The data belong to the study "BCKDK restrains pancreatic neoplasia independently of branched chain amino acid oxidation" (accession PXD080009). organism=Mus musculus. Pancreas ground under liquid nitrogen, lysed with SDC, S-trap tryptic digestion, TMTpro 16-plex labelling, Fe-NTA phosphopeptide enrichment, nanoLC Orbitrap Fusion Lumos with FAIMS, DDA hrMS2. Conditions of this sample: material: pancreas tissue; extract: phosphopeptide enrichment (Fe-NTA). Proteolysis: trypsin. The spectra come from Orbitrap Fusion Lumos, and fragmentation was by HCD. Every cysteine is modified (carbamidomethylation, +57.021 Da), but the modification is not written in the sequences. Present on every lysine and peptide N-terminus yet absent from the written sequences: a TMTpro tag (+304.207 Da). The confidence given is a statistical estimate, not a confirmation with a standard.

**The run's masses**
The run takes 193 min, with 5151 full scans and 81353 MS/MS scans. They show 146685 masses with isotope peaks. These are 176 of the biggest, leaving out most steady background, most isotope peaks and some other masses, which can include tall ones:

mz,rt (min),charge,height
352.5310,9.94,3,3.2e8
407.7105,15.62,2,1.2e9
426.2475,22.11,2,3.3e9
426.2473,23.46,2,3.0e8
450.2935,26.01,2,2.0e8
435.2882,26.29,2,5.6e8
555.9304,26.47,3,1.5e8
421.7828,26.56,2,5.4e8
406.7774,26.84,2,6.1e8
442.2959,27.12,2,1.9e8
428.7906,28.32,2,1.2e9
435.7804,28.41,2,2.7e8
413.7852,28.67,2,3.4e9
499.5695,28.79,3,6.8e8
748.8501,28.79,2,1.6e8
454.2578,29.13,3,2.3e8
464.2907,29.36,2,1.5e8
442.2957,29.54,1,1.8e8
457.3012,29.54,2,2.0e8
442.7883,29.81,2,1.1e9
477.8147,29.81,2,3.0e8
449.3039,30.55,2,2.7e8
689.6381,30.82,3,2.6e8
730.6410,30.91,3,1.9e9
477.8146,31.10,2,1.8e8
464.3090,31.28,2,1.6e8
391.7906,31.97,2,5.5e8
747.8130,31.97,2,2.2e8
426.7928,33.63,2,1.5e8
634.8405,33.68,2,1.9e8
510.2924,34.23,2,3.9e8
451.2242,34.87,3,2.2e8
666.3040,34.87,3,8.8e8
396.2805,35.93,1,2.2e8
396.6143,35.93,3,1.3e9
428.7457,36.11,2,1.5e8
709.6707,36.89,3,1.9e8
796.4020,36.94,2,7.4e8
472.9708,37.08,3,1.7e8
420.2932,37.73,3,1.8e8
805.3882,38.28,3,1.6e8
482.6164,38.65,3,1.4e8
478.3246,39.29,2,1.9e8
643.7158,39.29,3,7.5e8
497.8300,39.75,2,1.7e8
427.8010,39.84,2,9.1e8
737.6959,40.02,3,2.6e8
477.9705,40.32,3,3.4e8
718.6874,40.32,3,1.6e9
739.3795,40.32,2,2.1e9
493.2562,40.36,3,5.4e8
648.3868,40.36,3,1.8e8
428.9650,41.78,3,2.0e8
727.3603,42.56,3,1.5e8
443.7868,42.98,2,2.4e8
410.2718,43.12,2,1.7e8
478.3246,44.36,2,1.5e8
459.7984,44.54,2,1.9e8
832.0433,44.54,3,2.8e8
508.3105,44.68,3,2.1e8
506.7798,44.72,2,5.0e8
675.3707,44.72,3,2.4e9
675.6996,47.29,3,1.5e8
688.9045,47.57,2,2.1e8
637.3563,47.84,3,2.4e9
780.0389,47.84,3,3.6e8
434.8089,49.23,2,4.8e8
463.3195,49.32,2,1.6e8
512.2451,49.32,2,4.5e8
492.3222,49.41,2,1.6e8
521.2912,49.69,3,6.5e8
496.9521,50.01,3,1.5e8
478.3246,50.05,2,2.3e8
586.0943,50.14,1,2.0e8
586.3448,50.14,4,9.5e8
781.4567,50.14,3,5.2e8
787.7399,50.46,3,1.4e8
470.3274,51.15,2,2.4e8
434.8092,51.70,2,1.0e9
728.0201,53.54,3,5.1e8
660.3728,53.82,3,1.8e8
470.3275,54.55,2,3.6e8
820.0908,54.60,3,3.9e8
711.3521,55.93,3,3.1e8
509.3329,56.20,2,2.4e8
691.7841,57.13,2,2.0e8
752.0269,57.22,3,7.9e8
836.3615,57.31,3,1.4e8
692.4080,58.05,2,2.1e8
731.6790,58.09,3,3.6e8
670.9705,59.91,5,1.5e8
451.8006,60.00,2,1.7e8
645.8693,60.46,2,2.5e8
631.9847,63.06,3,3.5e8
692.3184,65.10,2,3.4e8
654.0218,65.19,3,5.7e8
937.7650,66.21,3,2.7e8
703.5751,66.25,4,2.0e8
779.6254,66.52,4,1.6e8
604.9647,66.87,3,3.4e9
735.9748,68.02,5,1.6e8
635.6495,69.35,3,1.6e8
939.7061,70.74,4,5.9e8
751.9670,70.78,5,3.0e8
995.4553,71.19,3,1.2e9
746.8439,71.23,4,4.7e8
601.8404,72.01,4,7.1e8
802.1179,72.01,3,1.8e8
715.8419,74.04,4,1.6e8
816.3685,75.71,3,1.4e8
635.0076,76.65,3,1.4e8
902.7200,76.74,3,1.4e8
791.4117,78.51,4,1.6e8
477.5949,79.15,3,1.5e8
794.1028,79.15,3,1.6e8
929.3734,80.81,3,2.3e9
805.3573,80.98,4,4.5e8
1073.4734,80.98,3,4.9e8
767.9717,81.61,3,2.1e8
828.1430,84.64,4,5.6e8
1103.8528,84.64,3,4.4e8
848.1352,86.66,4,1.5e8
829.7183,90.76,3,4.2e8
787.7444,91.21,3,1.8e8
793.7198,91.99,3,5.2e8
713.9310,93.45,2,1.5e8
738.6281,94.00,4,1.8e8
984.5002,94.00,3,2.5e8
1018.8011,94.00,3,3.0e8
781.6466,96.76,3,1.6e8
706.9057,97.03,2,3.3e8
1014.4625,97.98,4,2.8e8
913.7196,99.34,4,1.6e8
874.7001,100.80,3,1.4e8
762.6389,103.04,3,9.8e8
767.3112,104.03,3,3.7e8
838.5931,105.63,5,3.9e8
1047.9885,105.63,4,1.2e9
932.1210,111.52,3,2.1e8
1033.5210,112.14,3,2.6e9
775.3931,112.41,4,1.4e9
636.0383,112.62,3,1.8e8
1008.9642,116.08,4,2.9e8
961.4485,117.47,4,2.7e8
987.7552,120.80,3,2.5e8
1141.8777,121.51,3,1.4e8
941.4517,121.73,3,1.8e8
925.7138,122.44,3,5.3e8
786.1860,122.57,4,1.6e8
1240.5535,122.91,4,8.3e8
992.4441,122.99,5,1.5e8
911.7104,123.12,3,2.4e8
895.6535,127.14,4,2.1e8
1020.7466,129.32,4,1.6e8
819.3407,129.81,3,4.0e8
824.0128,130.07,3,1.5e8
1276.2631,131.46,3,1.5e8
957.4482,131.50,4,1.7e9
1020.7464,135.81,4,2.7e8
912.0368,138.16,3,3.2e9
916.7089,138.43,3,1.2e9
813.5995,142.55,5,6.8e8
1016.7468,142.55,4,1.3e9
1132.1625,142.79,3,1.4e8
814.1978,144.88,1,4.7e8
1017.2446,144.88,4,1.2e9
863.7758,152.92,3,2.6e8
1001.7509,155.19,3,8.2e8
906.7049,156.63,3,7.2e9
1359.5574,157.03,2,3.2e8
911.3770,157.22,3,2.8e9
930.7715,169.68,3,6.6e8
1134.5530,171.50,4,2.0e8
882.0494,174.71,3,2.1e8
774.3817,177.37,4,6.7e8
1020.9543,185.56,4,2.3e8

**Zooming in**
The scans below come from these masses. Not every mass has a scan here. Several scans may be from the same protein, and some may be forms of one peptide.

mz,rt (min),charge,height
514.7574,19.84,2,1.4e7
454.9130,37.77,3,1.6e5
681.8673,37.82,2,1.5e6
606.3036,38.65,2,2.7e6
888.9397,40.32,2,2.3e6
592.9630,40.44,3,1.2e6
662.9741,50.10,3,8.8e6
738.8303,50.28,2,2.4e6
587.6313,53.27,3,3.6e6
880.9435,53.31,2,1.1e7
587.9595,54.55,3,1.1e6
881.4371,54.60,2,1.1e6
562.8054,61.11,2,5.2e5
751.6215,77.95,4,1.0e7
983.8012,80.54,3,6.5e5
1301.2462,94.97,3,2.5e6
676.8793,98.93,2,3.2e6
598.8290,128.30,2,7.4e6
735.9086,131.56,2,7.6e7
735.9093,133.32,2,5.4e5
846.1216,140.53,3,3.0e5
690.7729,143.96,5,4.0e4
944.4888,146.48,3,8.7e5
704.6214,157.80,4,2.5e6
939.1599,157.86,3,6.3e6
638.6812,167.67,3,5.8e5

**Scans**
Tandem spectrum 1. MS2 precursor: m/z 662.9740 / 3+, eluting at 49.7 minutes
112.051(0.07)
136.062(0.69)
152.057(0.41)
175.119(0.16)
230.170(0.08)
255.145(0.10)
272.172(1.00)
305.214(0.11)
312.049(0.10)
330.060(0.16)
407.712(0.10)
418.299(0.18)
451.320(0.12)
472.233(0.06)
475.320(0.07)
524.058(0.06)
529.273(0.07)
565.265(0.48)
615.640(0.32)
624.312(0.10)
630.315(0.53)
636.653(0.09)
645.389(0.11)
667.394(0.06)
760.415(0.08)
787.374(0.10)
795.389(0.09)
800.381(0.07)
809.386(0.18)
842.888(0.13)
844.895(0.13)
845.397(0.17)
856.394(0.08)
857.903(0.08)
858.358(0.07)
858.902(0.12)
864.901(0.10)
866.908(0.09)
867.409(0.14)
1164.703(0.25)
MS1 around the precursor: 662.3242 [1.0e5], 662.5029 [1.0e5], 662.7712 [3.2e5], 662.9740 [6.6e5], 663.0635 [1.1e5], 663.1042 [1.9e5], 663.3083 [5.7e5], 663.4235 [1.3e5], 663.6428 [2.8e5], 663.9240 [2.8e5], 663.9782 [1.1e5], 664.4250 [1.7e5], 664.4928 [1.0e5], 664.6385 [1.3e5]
Possible identities:
1. LGTS[Phospho]DGEEERQEPR (0.65)
2. LGT[Phospho]SDGEEERQEPR (0.35)
The site of the modification is ambiguous.
Protein: tRNA methyltransferase 10 homolog A (Trmt10a, A0A0R4J205)
Matched peaks, taking the likeliest candidate: {"175.119": "y1", "272.172": "y2", "529.273": "y4", "407.712": "y6^2", "472.233": "y7^2", "565.265": "y9^2", "418.299": "b1", "475.320": "b2", "255.145": "y2-NH3", "645.389": "b4-H3PO4", "760.415": "b5-H3PO4", "809.386": "b12-H3PO4^2", "630.315": "prec-H3PO4^3", "305.214": "intact tag"}

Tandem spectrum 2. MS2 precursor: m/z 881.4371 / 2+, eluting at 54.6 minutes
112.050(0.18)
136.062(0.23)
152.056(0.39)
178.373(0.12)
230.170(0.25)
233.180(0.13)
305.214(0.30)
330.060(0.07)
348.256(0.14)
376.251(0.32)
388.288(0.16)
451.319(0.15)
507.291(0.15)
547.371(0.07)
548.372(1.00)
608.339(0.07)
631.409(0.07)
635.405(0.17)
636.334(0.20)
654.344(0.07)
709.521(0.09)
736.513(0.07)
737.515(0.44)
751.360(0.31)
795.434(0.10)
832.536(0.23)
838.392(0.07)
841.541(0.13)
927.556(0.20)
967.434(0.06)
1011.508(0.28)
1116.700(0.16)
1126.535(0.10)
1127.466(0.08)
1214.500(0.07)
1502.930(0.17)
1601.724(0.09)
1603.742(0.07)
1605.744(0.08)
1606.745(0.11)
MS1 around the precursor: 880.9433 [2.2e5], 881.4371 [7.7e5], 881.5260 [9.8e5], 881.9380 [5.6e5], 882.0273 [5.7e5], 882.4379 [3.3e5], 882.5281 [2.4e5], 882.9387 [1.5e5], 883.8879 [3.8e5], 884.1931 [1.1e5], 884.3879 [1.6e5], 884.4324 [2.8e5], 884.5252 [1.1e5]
Possible identities:
1. AMEN[Deamidated]SECSPK (0.99)
Protein: Colipase (Clps, Q9CQC2)
Matched peaks: {"451.319": "y1", "548.372": "y2", "635.405": "y3", "795.434": "y4", "1011.508": "y6", "1126.535": "y7", "376.251": "b1", "507.291": "b2", "636.334": "b3", "751.360": "b4", "838.392": "b5", "967.434": "b6", "1127.466": "b7", "1214.500": "b8", "348.256": "a1", "608.339": "a3", "305.214": "intact tag"}

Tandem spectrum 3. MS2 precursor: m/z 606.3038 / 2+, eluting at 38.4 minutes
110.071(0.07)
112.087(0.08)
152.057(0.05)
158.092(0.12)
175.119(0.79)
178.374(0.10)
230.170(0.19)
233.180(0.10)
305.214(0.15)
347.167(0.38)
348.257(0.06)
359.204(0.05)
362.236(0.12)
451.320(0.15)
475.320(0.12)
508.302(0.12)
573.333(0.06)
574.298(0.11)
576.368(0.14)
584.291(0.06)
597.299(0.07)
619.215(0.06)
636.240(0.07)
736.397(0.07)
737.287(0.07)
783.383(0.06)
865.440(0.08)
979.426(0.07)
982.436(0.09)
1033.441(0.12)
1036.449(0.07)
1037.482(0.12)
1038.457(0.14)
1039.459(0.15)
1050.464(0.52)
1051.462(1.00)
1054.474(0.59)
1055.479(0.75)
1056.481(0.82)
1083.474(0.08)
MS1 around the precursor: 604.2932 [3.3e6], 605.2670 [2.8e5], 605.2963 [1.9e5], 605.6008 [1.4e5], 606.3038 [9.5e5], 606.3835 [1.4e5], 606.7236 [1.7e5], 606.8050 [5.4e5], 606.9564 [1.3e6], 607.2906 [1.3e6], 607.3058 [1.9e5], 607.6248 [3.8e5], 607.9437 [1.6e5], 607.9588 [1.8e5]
Possible identities:
1. GLTCEGDR (0.99)
Protein: Colipase (Clps, Q9CQC2)
Matched peaks: {"175.119": "y1", "347.167": "y3", "636.240": "y5", "737.287": "y6", "362.236": "b1", "475.320": "b2", "576.368": "b3", "736.397": "b4", "865.440": "b5", "1037.482": "b7", "158.092": "y1-NH3", "619.215": "y5-NH3", "597.299": "prec-H2O^2", "112.087": "imm R-NH3", "305.214": "intact tag"}

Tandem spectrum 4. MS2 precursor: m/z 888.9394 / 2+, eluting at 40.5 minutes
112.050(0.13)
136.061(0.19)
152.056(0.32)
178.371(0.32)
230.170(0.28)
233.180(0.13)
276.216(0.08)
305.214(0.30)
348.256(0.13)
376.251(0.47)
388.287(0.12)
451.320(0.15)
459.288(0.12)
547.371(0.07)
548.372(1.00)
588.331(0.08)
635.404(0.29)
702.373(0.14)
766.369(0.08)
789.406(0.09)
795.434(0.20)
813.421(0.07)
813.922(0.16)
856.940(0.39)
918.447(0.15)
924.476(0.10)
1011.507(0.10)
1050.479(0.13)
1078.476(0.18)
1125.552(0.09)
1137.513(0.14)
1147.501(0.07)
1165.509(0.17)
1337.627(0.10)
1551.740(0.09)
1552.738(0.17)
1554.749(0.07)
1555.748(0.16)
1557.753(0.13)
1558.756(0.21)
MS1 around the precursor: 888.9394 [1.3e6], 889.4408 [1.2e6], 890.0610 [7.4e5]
Relative to scan 2, this peptide measures about 15.00 Da heavier. Recurring here: that scan's b1, y1, y2, y3, y4 and y6. Shifted by that mass: scan 2's b4 to 766.369.
Possible identities:
1. AM[Oxidation]ENSECSPK (0.99)
Protein: Colipase (Clps, Q9CQC2)
Matched peaks: {"451.320": "y1", "548.372": "y2", "635.404": "y3", "795.434": "y4", "924.476": "y5", "1011.507": "y6", "1125.552": "y7", "376.251": "b1", "766.369": "b4", "1337.627": "y9-CH4SO", "459.288": "b2-CH4SO", "588.331": "b3-CH4SO", "702.373": "b4-CH4SO", "789.406": "b5-CH4SO", "918.447": "b6-CH4SO", "1078.476": "b7-CH4SO", "1165.509": "b8-CH4SO", "348.256": "a1", "856.940": "prec-CH4SO^2", "305.214": "intact tag"}

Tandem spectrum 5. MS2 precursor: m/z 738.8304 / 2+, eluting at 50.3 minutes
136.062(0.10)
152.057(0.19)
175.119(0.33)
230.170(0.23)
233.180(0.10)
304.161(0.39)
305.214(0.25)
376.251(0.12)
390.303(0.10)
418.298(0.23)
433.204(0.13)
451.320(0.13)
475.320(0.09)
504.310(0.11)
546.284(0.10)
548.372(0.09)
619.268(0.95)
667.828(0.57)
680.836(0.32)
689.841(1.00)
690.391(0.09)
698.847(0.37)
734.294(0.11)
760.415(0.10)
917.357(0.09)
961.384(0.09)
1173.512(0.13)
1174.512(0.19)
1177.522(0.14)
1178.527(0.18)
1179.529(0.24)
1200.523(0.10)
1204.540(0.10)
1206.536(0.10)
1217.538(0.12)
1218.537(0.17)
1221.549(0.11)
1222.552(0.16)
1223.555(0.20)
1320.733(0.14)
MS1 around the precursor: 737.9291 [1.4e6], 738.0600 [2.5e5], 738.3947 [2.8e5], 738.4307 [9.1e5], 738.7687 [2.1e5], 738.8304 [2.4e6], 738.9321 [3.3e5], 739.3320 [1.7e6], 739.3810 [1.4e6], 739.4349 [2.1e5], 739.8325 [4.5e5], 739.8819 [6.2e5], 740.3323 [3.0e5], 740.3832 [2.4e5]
Possible identities:
1. LGTS[Phospho]DGEEER (0.70)
2. LGT[Phospho]SDGEEER (0.25)
The site of the modification is ambiguous.
Protein: tRNA methyltransferase 10 homolog A (Trmt10a, A0A0R4J205)
Matched peaks, taking the likeliest candidate: {"175.119": "y1", "304.161": "y2", "433.204": "y3", "619.268": "y5", "734.294": "y6", "418.298": "b1", "475.320": "b2", "961.384": "y9-H3PO4", "760.415": "b5-H3PO4", "390.303": "a1", "548.372": "a3", "689.841": "prec-H3PO4^2", "305.214": "intact tag"}

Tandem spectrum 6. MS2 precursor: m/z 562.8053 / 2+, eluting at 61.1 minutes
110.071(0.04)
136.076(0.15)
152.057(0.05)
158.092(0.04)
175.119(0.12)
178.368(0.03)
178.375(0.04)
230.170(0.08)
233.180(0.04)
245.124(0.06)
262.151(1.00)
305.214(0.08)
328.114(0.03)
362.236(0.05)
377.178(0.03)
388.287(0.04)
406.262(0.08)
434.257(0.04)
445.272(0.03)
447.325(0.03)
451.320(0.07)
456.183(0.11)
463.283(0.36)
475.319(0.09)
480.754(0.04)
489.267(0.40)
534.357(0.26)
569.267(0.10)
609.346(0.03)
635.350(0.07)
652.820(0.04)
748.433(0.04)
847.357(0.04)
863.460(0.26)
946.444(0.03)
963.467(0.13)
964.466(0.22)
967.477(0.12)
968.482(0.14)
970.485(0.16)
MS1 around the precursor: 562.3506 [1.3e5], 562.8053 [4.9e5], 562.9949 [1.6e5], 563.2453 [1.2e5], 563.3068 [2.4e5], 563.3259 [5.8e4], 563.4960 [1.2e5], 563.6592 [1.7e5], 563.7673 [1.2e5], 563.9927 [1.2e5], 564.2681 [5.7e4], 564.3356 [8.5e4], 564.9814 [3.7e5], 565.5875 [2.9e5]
Possible identities:
1. GICLDSR (0.99)
Protein: Colipase (Clps, Q9CQC2)
Matched peaks: {"175.119": "y1", "262.151": "y2", "377.178": "y3", "362.236": "b1", "475.319": "b2", "635.350": "b3", "748.433": "b4", "863.460": "b5", "158.092": "y1-NH3", "245.124": "y2-NH3", "447.325": "a2", "305.214": "intact tag"}

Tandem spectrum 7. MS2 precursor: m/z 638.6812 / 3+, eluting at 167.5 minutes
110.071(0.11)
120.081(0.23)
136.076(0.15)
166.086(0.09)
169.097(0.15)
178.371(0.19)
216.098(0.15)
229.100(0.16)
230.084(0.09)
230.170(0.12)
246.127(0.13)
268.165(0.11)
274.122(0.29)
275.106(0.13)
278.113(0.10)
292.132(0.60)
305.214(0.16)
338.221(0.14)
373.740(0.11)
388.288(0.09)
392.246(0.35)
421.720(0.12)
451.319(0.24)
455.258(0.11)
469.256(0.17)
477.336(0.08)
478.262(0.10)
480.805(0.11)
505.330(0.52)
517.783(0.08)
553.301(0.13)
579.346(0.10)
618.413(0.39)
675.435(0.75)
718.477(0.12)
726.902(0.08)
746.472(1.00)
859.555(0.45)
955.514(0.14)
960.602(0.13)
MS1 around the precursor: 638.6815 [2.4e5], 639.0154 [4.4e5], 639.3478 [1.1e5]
Possible identities:
1. SIIGAITNTNYGICL (0.99)
Protein: Colipase (Clps, Q9CQC2)
Matched peaks: {"292.132": "y2", "392.246": "b1", "505.330": "b2", "618.413": "b3", "675.435": "b4", "746.472": "b5", "859.555": "b6", "960.602": "b7", "274.122": "y2-H2O", "477.336": "a2", "718.477": "a5", "216.098": "int. TN", "278.113": "int. NY", "136.076": "imm Y", "305.214": "intact tag"}

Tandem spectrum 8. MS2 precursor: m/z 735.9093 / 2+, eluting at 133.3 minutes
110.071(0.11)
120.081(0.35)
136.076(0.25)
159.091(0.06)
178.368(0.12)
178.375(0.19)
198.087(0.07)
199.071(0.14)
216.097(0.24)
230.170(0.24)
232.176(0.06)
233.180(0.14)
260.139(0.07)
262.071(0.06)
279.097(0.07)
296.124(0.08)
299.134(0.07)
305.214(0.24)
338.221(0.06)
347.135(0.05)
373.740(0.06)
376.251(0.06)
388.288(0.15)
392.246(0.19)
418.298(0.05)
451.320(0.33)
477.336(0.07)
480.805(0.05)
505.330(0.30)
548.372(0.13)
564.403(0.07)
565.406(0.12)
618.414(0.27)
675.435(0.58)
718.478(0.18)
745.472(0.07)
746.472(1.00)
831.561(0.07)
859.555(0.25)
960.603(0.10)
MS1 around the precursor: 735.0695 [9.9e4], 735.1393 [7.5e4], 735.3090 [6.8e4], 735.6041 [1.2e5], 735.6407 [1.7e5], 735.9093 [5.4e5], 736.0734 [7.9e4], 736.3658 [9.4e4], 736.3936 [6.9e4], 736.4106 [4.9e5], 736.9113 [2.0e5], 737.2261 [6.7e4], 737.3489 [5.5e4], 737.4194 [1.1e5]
Relative to scan 7, this peptide measures about 443.22 Da lighter. Shared peaks include scan 7's b1, b2, b3, b4, b5, b6 and b7.
Possible identities:
1. SIIGAITNTNY (0.99)
Protein: Colipase (Clps, Q9CQC2)
Matched peaks: {"296.124": "y2", "392.246": "b1", "505.330": "b2", "618.414": "b3", "675.435": "b4", "746.472": "b5", "859.555": "b6", "960.603": "b7", "279.097": "y2-NH3", "477.336": "a2", "718.478": "a5", "831.561": "a6", "198.087": "int. TN-H2O", "216.097": "int. TN", "136.076": "imm Y", "305.214": "intact tag"}

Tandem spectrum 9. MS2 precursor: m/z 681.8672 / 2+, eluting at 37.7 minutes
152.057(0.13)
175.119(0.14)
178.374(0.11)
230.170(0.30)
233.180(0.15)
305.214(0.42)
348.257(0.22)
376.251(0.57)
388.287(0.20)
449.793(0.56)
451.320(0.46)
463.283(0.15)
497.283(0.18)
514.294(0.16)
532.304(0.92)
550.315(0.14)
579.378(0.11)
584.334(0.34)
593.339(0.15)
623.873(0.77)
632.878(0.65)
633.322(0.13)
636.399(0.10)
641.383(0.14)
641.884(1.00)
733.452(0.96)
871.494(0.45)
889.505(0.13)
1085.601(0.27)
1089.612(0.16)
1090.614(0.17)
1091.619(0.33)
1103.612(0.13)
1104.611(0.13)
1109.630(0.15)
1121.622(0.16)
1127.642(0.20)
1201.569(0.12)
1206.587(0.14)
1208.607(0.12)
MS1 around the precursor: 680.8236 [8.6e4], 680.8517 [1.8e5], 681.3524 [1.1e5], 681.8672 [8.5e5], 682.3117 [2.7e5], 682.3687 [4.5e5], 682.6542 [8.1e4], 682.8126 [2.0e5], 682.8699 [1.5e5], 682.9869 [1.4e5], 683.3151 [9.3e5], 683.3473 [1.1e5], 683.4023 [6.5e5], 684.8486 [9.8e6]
Possible identities:
1. ASS[Phospho]PGQK (0.99)
Protein: Transcription initiation factor TFIID subunit 3 (Taf3, Q5HZG4)
Matched peaks: {"451.320": "y1", "579.378": "y2", "636.399": "y3", "733.452": "y4", "376.251": "b1", "463.283": "b2", "889.505": "y6-H3PO4", "532.304": "b3-H3PO4", "348.257": "a1", "632.878": "prec-H3PO4^2", "305.214": "intact tag"}

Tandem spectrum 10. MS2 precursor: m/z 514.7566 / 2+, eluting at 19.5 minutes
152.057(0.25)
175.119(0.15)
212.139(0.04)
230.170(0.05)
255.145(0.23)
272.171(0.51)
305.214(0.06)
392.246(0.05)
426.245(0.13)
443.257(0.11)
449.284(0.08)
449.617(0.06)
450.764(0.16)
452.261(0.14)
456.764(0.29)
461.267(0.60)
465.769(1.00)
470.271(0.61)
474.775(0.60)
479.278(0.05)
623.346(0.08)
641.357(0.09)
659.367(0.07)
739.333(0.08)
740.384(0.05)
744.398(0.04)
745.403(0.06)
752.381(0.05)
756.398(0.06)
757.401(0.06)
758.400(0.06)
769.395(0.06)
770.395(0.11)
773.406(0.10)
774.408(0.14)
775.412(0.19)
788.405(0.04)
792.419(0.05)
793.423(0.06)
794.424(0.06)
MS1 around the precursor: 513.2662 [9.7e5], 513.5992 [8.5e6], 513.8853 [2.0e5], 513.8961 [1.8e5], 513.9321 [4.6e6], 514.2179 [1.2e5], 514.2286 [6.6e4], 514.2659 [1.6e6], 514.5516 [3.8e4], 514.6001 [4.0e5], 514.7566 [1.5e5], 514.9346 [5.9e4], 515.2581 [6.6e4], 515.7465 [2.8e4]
Possible identities: no peptide assigned

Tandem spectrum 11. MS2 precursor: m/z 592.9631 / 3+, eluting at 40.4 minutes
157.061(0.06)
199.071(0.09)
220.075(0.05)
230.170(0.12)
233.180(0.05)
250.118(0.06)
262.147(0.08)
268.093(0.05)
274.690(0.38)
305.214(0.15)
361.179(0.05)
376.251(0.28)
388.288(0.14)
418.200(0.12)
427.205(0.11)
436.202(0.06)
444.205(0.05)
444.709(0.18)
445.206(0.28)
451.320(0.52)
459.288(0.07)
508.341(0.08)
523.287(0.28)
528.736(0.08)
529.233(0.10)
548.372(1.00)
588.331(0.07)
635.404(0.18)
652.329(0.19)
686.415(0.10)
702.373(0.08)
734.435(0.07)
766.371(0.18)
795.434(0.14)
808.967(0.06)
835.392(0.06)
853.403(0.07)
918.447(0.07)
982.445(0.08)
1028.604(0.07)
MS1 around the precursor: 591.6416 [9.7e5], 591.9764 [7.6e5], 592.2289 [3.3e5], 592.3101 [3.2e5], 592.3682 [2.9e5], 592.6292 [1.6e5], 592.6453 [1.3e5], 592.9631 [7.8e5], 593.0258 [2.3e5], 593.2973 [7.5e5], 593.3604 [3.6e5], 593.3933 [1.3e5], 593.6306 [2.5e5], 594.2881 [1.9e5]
The same neutral mass as scan 4, in a different charge state and at about the same time. Shared peaks include scan 4's b1, b4, y1, y2, y3 and y4.
Possible identities:
1. AM[Oxidation]ENSECSPK (0.99)
Protein: Colipase (Clps, Q9CQC2)
Matched peaks: {"451.320": "y1", "548.372": "y2", "274.690": "y2^2", "635.404": "y3", "795.434": "y4", "376.251": "b1", "523.287": "b2", "652.329": "b3", "766.371": "b4", "853.403": "b5", "982.445": "b6", "459.288": "b2-CH4SO", "588.331": "b3-CH4SO", "702.373": "b4-CH4SO", "835.392": "b5-H2O", "918.447": "b6-CH4SO", "305.214": "intact tag"}

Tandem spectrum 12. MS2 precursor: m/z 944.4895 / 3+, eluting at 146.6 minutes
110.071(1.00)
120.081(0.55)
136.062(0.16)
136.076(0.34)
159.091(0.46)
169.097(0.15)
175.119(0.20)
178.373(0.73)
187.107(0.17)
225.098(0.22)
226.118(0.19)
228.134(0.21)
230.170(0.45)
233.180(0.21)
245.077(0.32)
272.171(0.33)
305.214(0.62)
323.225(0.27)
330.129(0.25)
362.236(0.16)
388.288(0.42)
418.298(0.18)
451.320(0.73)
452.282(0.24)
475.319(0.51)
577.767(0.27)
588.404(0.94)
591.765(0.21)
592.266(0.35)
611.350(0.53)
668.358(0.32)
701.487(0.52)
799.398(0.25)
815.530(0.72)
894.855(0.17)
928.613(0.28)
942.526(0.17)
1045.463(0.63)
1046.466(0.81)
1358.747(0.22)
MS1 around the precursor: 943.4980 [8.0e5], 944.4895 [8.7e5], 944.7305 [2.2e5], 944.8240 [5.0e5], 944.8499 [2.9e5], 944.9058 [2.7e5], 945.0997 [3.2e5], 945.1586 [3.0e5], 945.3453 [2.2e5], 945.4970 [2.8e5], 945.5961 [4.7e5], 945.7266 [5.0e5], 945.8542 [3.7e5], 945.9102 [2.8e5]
Possible identities:
1. GLIINLEDGEICLNSM[Oxidation]QCK (0.99)
Protein: Colipase (Clps, Q9CQC2)
Matched peaks: {"451.320": "y1", "611.350": "y2", "362.236": "b1", "475.319": "b2", "588.404": "b3", "701.487": "b4", "815.530": "b5", "928.613": "b6", "1358.747": "b10", "305.214": "intact tag"}

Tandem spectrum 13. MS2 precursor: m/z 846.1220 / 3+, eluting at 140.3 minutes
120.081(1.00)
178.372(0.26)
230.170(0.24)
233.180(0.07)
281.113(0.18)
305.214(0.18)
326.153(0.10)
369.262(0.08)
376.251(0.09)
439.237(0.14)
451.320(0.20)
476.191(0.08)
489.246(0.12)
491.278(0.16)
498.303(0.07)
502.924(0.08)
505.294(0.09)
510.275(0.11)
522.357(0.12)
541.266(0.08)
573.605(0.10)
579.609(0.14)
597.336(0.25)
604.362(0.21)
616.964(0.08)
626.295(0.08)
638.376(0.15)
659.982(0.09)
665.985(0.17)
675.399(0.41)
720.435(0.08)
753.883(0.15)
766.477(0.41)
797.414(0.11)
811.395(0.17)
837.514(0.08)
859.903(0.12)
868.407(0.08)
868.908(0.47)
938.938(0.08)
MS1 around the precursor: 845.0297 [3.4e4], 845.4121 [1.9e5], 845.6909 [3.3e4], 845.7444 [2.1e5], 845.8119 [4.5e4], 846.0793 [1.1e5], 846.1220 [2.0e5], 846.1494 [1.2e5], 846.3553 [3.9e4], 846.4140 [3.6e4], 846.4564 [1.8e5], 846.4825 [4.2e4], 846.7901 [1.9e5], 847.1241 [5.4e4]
Possible identities:
1. ADLAPPS[Phospho]PQPPMLAPFAK (0.99)
Protein: Transcription initiation factor TFIID subunit 3 (Taf3, Q5HZG4)
Matched peaks: {"451.320": "y1", "522.357": "y2", "766.477": "y4", "837.514": "y5", "638.376": "y9^2", "376.251": "b1", "491.278": "b2", "604.362": "b3", "675.399": "b4", "326.153": "int. PPM", "439.237": "int. PPML", "510.275": "int. PPMLA", "120.081": "imm F", "305.214": "intact tag"}

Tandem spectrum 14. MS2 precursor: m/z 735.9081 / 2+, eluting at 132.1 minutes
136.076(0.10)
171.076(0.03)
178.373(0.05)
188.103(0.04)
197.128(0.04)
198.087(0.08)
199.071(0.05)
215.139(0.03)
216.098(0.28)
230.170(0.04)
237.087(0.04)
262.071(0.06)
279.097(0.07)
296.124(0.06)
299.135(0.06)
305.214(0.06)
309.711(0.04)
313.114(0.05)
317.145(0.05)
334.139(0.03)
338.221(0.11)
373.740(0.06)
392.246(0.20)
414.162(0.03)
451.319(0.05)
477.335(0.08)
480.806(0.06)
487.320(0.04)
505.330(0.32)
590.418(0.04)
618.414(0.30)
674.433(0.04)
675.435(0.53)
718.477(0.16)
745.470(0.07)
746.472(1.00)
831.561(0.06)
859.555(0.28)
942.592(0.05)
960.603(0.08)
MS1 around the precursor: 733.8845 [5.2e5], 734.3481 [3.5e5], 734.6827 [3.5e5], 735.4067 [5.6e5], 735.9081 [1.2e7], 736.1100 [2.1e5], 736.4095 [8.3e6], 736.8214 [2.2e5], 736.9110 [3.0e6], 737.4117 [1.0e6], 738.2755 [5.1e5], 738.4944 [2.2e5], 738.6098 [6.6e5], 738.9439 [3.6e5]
Same precursor as scan 8. Recurring here: scan 8's b1, b2, b3, b4, b5, b6, b7 and y2.
Possible identities:
1. SIIGAITNTNY (0.99)
Protein: Colipase (Clps, Q9CQC2)
Matched peaks: {"296.124": "y2", "392.246": "b1", "505.330": "b2", "618.414": "b3", "675.435": "b4", "746.472": "b5", "859.555": "b6", "960.603": "b7", "279.097": "y2-NH3", "487.320": "b2-H2O", "942.592": "b7-H2O", "477.335": "a2", "590.418": "a3", "718.477": "a5", "831.561": "a6", "188.103": "int. TN-CO", "197.128": "int. IT-H2O", "198.087": "int. TN-H2O", "215.139": "int. IT", "216.098": "int. TN", "299.135": "int. TNT-H2O", "317.145": "int. TNT", "136.076": "imm Y", "305.214": "intact tag"}

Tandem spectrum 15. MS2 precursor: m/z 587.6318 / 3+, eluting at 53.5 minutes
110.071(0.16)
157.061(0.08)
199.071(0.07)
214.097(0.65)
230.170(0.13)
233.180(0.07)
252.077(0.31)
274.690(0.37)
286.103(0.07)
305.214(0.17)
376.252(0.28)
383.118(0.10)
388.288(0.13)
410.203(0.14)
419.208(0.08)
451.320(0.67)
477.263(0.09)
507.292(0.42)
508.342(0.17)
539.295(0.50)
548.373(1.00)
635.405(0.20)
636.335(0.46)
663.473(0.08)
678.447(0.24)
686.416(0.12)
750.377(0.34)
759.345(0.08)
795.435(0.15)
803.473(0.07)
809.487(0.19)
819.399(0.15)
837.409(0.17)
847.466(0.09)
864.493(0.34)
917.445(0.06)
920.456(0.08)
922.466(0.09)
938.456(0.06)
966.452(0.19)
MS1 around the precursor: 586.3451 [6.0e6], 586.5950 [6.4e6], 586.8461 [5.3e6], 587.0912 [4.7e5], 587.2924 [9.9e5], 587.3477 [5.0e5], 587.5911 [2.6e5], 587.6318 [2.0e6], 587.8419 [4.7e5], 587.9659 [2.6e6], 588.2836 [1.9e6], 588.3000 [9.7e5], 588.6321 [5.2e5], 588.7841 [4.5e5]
Compared with scan 2, the neutral mass is about 0.99 Da lighter. Shared peaks include scan 2's b1, b2, b3, y1, y2, y3 and y4. Shifted by that mass: that scan's b4 to 750.377, b5 to 837.409, b6 to 966.452.
Possible identities:
1. AMENSECSPK (0.99)
Protein: Colipase (Clps, Q9CQC2)
Matched peaks: {"451.320": "y1", "548.373": "y2", "274.690": "y2^2", "635.405": "y3", "795.435": "y4", "376.252": "b1", "507.292": "b2", "636.335": "b3", "750.377": "b4", "837.409": "b5", "966.452": "b6", "819.399": "b5-H2O", "938.456": "a6", "305.214": "intact tag"}

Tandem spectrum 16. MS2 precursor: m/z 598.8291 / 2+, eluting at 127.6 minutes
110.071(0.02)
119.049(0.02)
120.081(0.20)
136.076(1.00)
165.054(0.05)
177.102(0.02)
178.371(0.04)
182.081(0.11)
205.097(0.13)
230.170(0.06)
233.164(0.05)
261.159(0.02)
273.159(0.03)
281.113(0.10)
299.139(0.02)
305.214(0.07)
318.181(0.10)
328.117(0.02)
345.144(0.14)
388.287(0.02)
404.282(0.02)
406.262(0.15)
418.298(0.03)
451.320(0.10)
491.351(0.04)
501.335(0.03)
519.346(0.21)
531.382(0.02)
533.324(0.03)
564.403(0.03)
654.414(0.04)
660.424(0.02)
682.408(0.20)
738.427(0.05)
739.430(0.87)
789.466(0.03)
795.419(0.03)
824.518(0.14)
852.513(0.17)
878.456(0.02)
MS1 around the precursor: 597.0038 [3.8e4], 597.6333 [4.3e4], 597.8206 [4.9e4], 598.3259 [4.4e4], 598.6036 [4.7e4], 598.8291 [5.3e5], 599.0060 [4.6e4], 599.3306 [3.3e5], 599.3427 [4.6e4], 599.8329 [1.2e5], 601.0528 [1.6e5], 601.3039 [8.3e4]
Possible identities:
1. TLYGIYY (0.99)
Protein: Colipase (Clps, Q9CQC2)
Matched peaks: {"182.081": "y1", "345.144": "y2", "406.262": "b1", "519.346": "b2", "682.408": "b3", "739.430": "b4", "852.513": "b5", "501.335": "b2-H2O", "491.351": "a2", "654.414": "a3", "824.518": "a5", "136.076": "imm Y", "305.214": "intact tag"}

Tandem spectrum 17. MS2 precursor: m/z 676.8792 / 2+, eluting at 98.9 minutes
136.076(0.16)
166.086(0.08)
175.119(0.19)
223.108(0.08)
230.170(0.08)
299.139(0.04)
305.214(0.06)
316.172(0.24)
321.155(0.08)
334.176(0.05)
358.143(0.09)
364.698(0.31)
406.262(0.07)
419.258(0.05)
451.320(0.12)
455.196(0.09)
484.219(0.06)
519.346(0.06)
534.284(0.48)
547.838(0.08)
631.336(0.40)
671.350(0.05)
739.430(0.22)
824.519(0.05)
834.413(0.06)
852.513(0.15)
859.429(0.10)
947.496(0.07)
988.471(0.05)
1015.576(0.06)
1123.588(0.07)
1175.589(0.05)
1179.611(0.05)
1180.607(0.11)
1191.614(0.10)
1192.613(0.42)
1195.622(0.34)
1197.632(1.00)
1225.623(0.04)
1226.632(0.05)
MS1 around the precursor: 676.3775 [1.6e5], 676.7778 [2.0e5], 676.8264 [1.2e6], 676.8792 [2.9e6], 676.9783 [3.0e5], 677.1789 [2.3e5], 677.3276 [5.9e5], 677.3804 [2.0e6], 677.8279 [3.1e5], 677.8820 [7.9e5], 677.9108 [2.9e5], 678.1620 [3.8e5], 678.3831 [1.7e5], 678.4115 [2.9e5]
Compared with scan 16, the neutral mass is about 156.10 Da heavier. Recurring here: scan 16's b1, b2, b4 and b5.
Possible identities:
1. TLYGIYYR (0.99)
Protein: Colipase (Clps, Q9CQC2)
Matched peaks: {"175.119": "y1", "671.350": "y5", "834.413": "y6", "947.496": "y7", "406.262": "b1", "519.346": "b2", "739.430": "b4", "852.513": "b5", "1015.576": "b6", "321.155": "y2-NH3", "484.219": "y3-NH3", "824.519": "a5", "334.176": "int. LYG", "136.076": "imm Y", "305.214": "intact tag"}

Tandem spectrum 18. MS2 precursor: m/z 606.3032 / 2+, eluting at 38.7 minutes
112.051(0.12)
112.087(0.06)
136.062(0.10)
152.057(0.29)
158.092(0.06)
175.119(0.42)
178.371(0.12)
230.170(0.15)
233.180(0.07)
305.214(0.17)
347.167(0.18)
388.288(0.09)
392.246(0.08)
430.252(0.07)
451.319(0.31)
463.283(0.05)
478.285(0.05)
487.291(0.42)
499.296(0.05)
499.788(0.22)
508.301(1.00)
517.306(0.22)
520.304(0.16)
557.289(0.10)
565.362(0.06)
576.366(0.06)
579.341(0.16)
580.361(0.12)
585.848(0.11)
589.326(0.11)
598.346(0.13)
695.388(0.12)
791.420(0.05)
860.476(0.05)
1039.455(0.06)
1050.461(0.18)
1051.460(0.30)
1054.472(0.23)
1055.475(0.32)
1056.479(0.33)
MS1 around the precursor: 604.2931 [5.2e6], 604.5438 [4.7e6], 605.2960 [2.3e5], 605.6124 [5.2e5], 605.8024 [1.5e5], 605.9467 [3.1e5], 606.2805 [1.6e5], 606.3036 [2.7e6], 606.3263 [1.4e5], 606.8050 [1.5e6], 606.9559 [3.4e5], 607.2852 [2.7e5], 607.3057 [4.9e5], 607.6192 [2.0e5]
The same precursor as scan 3 and at about the same time. Recurring here: scan 3's b3, y1 and y3.
Possible identities:
1. GLTCEGDR (0.90)
Protein: Colipase (Clps, Q9CQC2)
Matched peaks: {"175.119": "y1", "347.167": "y3", "576.366": "b3", "158.092": "y1-NH3", "112.087": "imm R-NH3", "305.214": "intact tag"}

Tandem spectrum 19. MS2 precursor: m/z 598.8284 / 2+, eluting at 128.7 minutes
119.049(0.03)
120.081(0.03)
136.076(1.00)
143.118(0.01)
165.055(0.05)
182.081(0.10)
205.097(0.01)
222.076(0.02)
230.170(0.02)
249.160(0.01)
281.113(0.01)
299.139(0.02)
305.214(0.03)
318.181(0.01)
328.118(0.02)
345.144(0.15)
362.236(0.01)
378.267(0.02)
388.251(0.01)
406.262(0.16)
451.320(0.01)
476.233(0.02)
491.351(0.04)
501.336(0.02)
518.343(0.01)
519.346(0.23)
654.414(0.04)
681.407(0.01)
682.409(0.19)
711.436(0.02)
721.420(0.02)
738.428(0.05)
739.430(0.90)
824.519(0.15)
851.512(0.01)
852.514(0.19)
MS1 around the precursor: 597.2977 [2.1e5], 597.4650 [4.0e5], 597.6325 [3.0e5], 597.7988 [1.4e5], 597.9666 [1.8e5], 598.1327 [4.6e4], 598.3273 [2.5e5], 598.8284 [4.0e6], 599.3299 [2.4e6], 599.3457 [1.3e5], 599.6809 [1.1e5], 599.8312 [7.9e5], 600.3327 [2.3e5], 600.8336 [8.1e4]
The same precursor as scan 16. Shared peaks include that scan's b1, b2, b3, b4, b5, y1 and y2.
Possible identities:
1. TLYGIYY (0.99)
Protein: Colipase (Clps, Q9CQC2)
Matched peaks: {"182.081": "y1", "345.144": "y2", "406.262": "b1", "519.346": "b2", "682.409": "b3", "739.430": "b4", "852.514": "b5", "501.336": "b2-H2O", "721.420": "b4-H2O", "378.267": "a1", "491.351": "a2", "654.414": "a3", "711.436": "a4", "824.519": "a5", "136.076": "imm Y", "305.214": "intact tag"}

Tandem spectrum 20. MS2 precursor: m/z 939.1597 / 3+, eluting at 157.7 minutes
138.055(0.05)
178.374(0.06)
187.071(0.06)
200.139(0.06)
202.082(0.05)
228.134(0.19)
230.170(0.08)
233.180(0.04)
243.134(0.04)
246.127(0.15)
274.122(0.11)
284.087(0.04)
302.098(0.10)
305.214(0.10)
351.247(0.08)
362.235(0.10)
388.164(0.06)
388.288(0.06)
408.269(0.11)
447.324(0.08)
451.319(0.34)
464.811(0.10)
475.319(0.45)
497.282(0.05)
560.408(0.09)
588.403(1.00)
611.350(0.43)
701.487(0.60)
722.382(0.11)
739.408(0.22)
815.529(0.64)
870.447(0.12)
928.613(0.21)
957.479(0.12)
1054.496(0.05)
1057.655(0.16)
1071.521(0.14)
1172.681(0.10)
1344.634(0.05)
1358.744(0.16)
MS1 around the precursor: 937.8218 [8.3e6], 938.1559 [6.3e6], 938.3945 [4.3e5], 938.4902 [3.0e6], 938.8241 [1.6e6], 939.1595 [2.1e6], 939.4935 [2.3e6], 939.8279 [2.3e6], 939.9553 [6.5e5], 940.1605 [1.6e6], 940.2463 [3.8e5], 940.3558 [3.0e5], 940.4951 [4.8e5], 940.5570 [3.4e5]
Against scan 12, this peptide measures about 15.99 Da lighter. Recurring here: scan 12's b2, b3, b4, b5, b6, b10, y1 and y2.
Possible identities:
1. GLIINLEDGEICLNSMQCK (0.99)
Protein: Colipase (Clps, Q9CQC2)
Matched peaks: {"451.319": "y1", "611.350": "y2", "739.408": "y3", "870.447": "y4", "957.479": "y5", "1071.521": "y6", "1344.634": "y8", "362.235": "b1", "475.319": "b2", "588.403": "b3", "701.487": "b4", "815.529": "b5", "928.613": "b6", "1057.655": "b7", "1172.681": "b8", "1358.744": "b10", "722.382": "y3-NH3", "1054.496": "y6-NH3", "447.324": "a2", "560.408": "a3", "187.071": "int. GE", "200.139": "int. IN-CO", "202.082": "int. NS", "228.134": "int. IN", "243.134": "int. LE", "246.127": "int. IC-CO", "274.122": "int. IC", "284.087": "int. EDG-H2O", "302.098": "int. EDG", "388.164": "int. CLN", "305.214": "intact tag"}

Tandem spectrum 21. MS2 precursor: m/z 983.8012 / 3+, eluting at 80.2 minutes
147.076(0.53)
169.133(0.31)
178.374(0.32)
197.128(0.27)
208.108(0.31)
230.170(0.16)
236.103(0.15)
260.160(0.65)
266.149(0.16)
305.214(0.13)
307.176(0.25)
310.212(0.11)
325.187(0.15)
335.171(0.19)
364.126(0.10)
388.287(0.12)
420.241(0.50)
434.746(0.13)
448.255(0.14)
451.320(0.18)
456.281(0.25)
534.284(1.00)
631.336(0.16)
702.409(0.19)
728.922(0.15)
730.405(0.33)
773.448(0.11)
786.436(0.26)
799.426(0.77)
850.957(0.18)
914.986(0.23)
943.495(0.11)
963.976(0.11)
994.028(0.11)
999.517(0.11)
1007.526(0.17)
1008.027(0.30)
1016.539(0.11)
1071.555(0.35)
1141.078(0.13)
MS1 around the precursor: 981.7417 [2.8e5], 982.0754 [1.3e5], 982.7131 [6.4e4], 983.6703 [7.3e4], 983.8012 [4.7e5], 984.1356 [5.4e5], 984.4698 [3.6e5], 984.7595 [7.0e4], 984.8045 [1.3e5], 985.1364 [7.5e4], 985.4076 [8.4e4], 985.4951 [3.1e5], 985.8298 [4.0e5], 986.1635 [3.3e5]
Possible identities:
1. DNPVS[Phospho]PQKDEQGQQSS[Phospho]PVLQ (0.85)
2. DNPVS[Phospho]PQKDEQGQQS[Phospho]SPVLQ (0.15)
The site of the modification is ambiguous.
Protein: tRNA methyltransferase 10 homolog A (Trmt10a, A0A0R4J205)
Matched peaks, taking the likeliest candidate: {"147.076": "y1", "260.160": "y2", "456.281": "y4", "420.241": "b1", "534.284": "b2", "631.336": "b3", "730.405": "b4", "963.976": "b11^2", "799.426": "b5-H3PO4", "728.922": "b8-H3PO4^2", "786.436": "b9-H3PO4^2", "850.957": "b10-H3PO4^2", "914.986": "b11-H3PO4^2", "943.495": "b12-H3PO4^2", "1007.526": "b13-H3PO4^2", "1071.555": "b14-H3PO4^2", "702.409": "a4", "169.133": "int. PV-CO", "197.128": "int. PV", "310.212": "int. PVL", "364.126": "int. PVS[Phospho]", "773.448": "int. PQKD", "305.214": "intact tag", "1008.027": "b13-H3PO4^2 13C"}

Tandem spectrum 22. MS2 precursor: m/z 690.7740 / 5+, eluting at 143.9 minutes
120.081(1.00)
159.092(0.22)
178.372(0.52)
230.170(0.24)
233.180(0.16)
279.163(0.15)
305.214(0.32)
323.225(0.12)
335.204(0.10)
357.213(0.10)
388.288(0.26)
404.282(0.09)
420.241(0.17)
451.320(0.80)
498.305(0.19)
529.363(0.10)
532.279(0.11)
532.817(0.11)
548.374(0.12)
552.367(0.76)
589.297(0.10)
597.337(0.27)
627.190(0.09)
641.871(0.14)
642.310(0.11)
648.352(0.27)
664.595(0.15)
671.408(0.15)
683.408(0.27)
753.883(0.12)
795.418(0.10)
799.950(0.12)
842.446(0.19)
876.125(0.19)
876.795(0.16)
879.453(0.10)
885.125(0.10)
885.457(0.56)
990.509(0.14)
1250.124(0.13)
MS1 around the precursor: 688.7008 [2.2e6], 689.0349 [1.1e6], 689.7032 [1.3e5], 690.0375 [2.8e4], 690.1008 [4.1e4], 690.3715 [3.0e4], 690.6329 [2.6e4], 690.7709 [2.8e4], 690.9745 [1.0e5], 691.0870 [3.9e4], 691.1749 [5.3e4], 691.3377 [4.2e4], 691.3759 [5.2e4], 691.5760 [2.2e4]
Possible identities:
1. DIDFLKEEEHDRFLEEIMTK (0.99)
Protein: Inosine-5'-monophosphate dehydrogenase 2 (Impdh2, P24547)
Matched peaks: {"451.320": "y1", "552.367": "y2", "683.408": "y3", "420.241": "b1", "648.352": "b3", "795.418": "b4", "799.950": "b8^2", "990.509": "b11^2", "842.446": "b15^3", "885.457": "b16^3", "120.081": "imm F", "305.214": "intact tag"}

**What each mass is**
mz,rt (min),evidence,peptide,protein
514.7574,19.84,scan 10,unlabelled,-
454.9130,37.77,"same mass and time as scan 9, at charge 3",ASS[Phospho]PGQK,Taf3
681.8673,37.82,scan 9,ASS[Phospho]PGQK,Taf3
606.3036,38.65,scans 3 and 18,GLTCEGDR,Clps
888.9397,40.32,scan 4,AM[Oxidation]ENSECSPK,Clps
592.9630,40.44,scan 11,AM[Oxidation]ENSECSPK,Clps
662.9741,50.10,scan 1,LGTS[Phospho]DGEEERQEPR (site uncertain),Trmt10a
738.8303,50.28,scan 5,LGTS[Phospho]DGEEER (site uncertain),Trmt10a
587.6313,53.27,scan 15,AMENSECSPK,Clps
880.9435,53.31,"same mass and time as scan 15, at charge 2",AMENSECSPK,Clps
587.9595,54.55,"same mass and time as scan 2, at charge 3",AMEN[Deamidated]SECSPK,Clps
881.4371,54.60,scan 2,AMEN[Deamidated]SECSPK,Clps
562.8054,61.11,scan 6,GICLDSR,Clps
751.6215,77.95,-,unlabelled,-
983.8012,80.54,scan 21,DNPVS[Phospho]PQKDEQGQQSS[Phospho]PVLQ (site uncertain),Trmt10a
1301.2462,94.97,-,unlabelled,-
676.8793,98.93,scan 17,TLYGIYYR,Clps
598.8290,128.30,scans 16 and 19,TLYGIYY,Clps
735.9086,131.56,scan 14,SIIGAITNTNY,Clps
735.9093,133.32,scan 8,SIIGAITNTNY,Clps
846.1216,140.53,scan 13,ADLAPPS[Phospho]PQPPMLAPFAK,Taf3
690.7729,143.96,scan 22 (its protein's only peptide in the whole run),DIDFLKEEEHDRFLEEIMTK,Impdh2 (rests on one peptide)
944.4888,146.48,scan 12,GLIINLEDGEICLNSM[Oxidation]QCK,Clps
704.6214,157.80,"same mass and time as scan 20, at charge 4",GLIINLEDGEICLNSMQCK,Clps
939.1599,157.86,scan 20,GLIINLEDGEICLNSMQCK,Clps
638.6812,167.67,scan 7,SIIGAITNTNYGICL,Clps

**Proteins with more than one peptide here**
- Scans 1, 5 and 21: 3 peptides of tRNA methyltransferase 10 homolog A (Trmt10a, A0A0R4J205). These scans cover residues 19-32 and 309-328 of its 328 residues.
- Scans 2, 3, 4, 6, 7, 8, 11, 12, 14, 15, 16, 17, 18, 19 and 20: 8 peptides of Colipase (Clps, Q9CQC2). These scans cover residues 24-42, 61-78 and 84-109 of its 113 residues.
- Scans 9 and 13: 2 peptides of Transcription initiation factor TFIID subunit 3 (Taf3, Q5HZG4). These scans cover residues 237-254 and 276-282 of its 932 residues.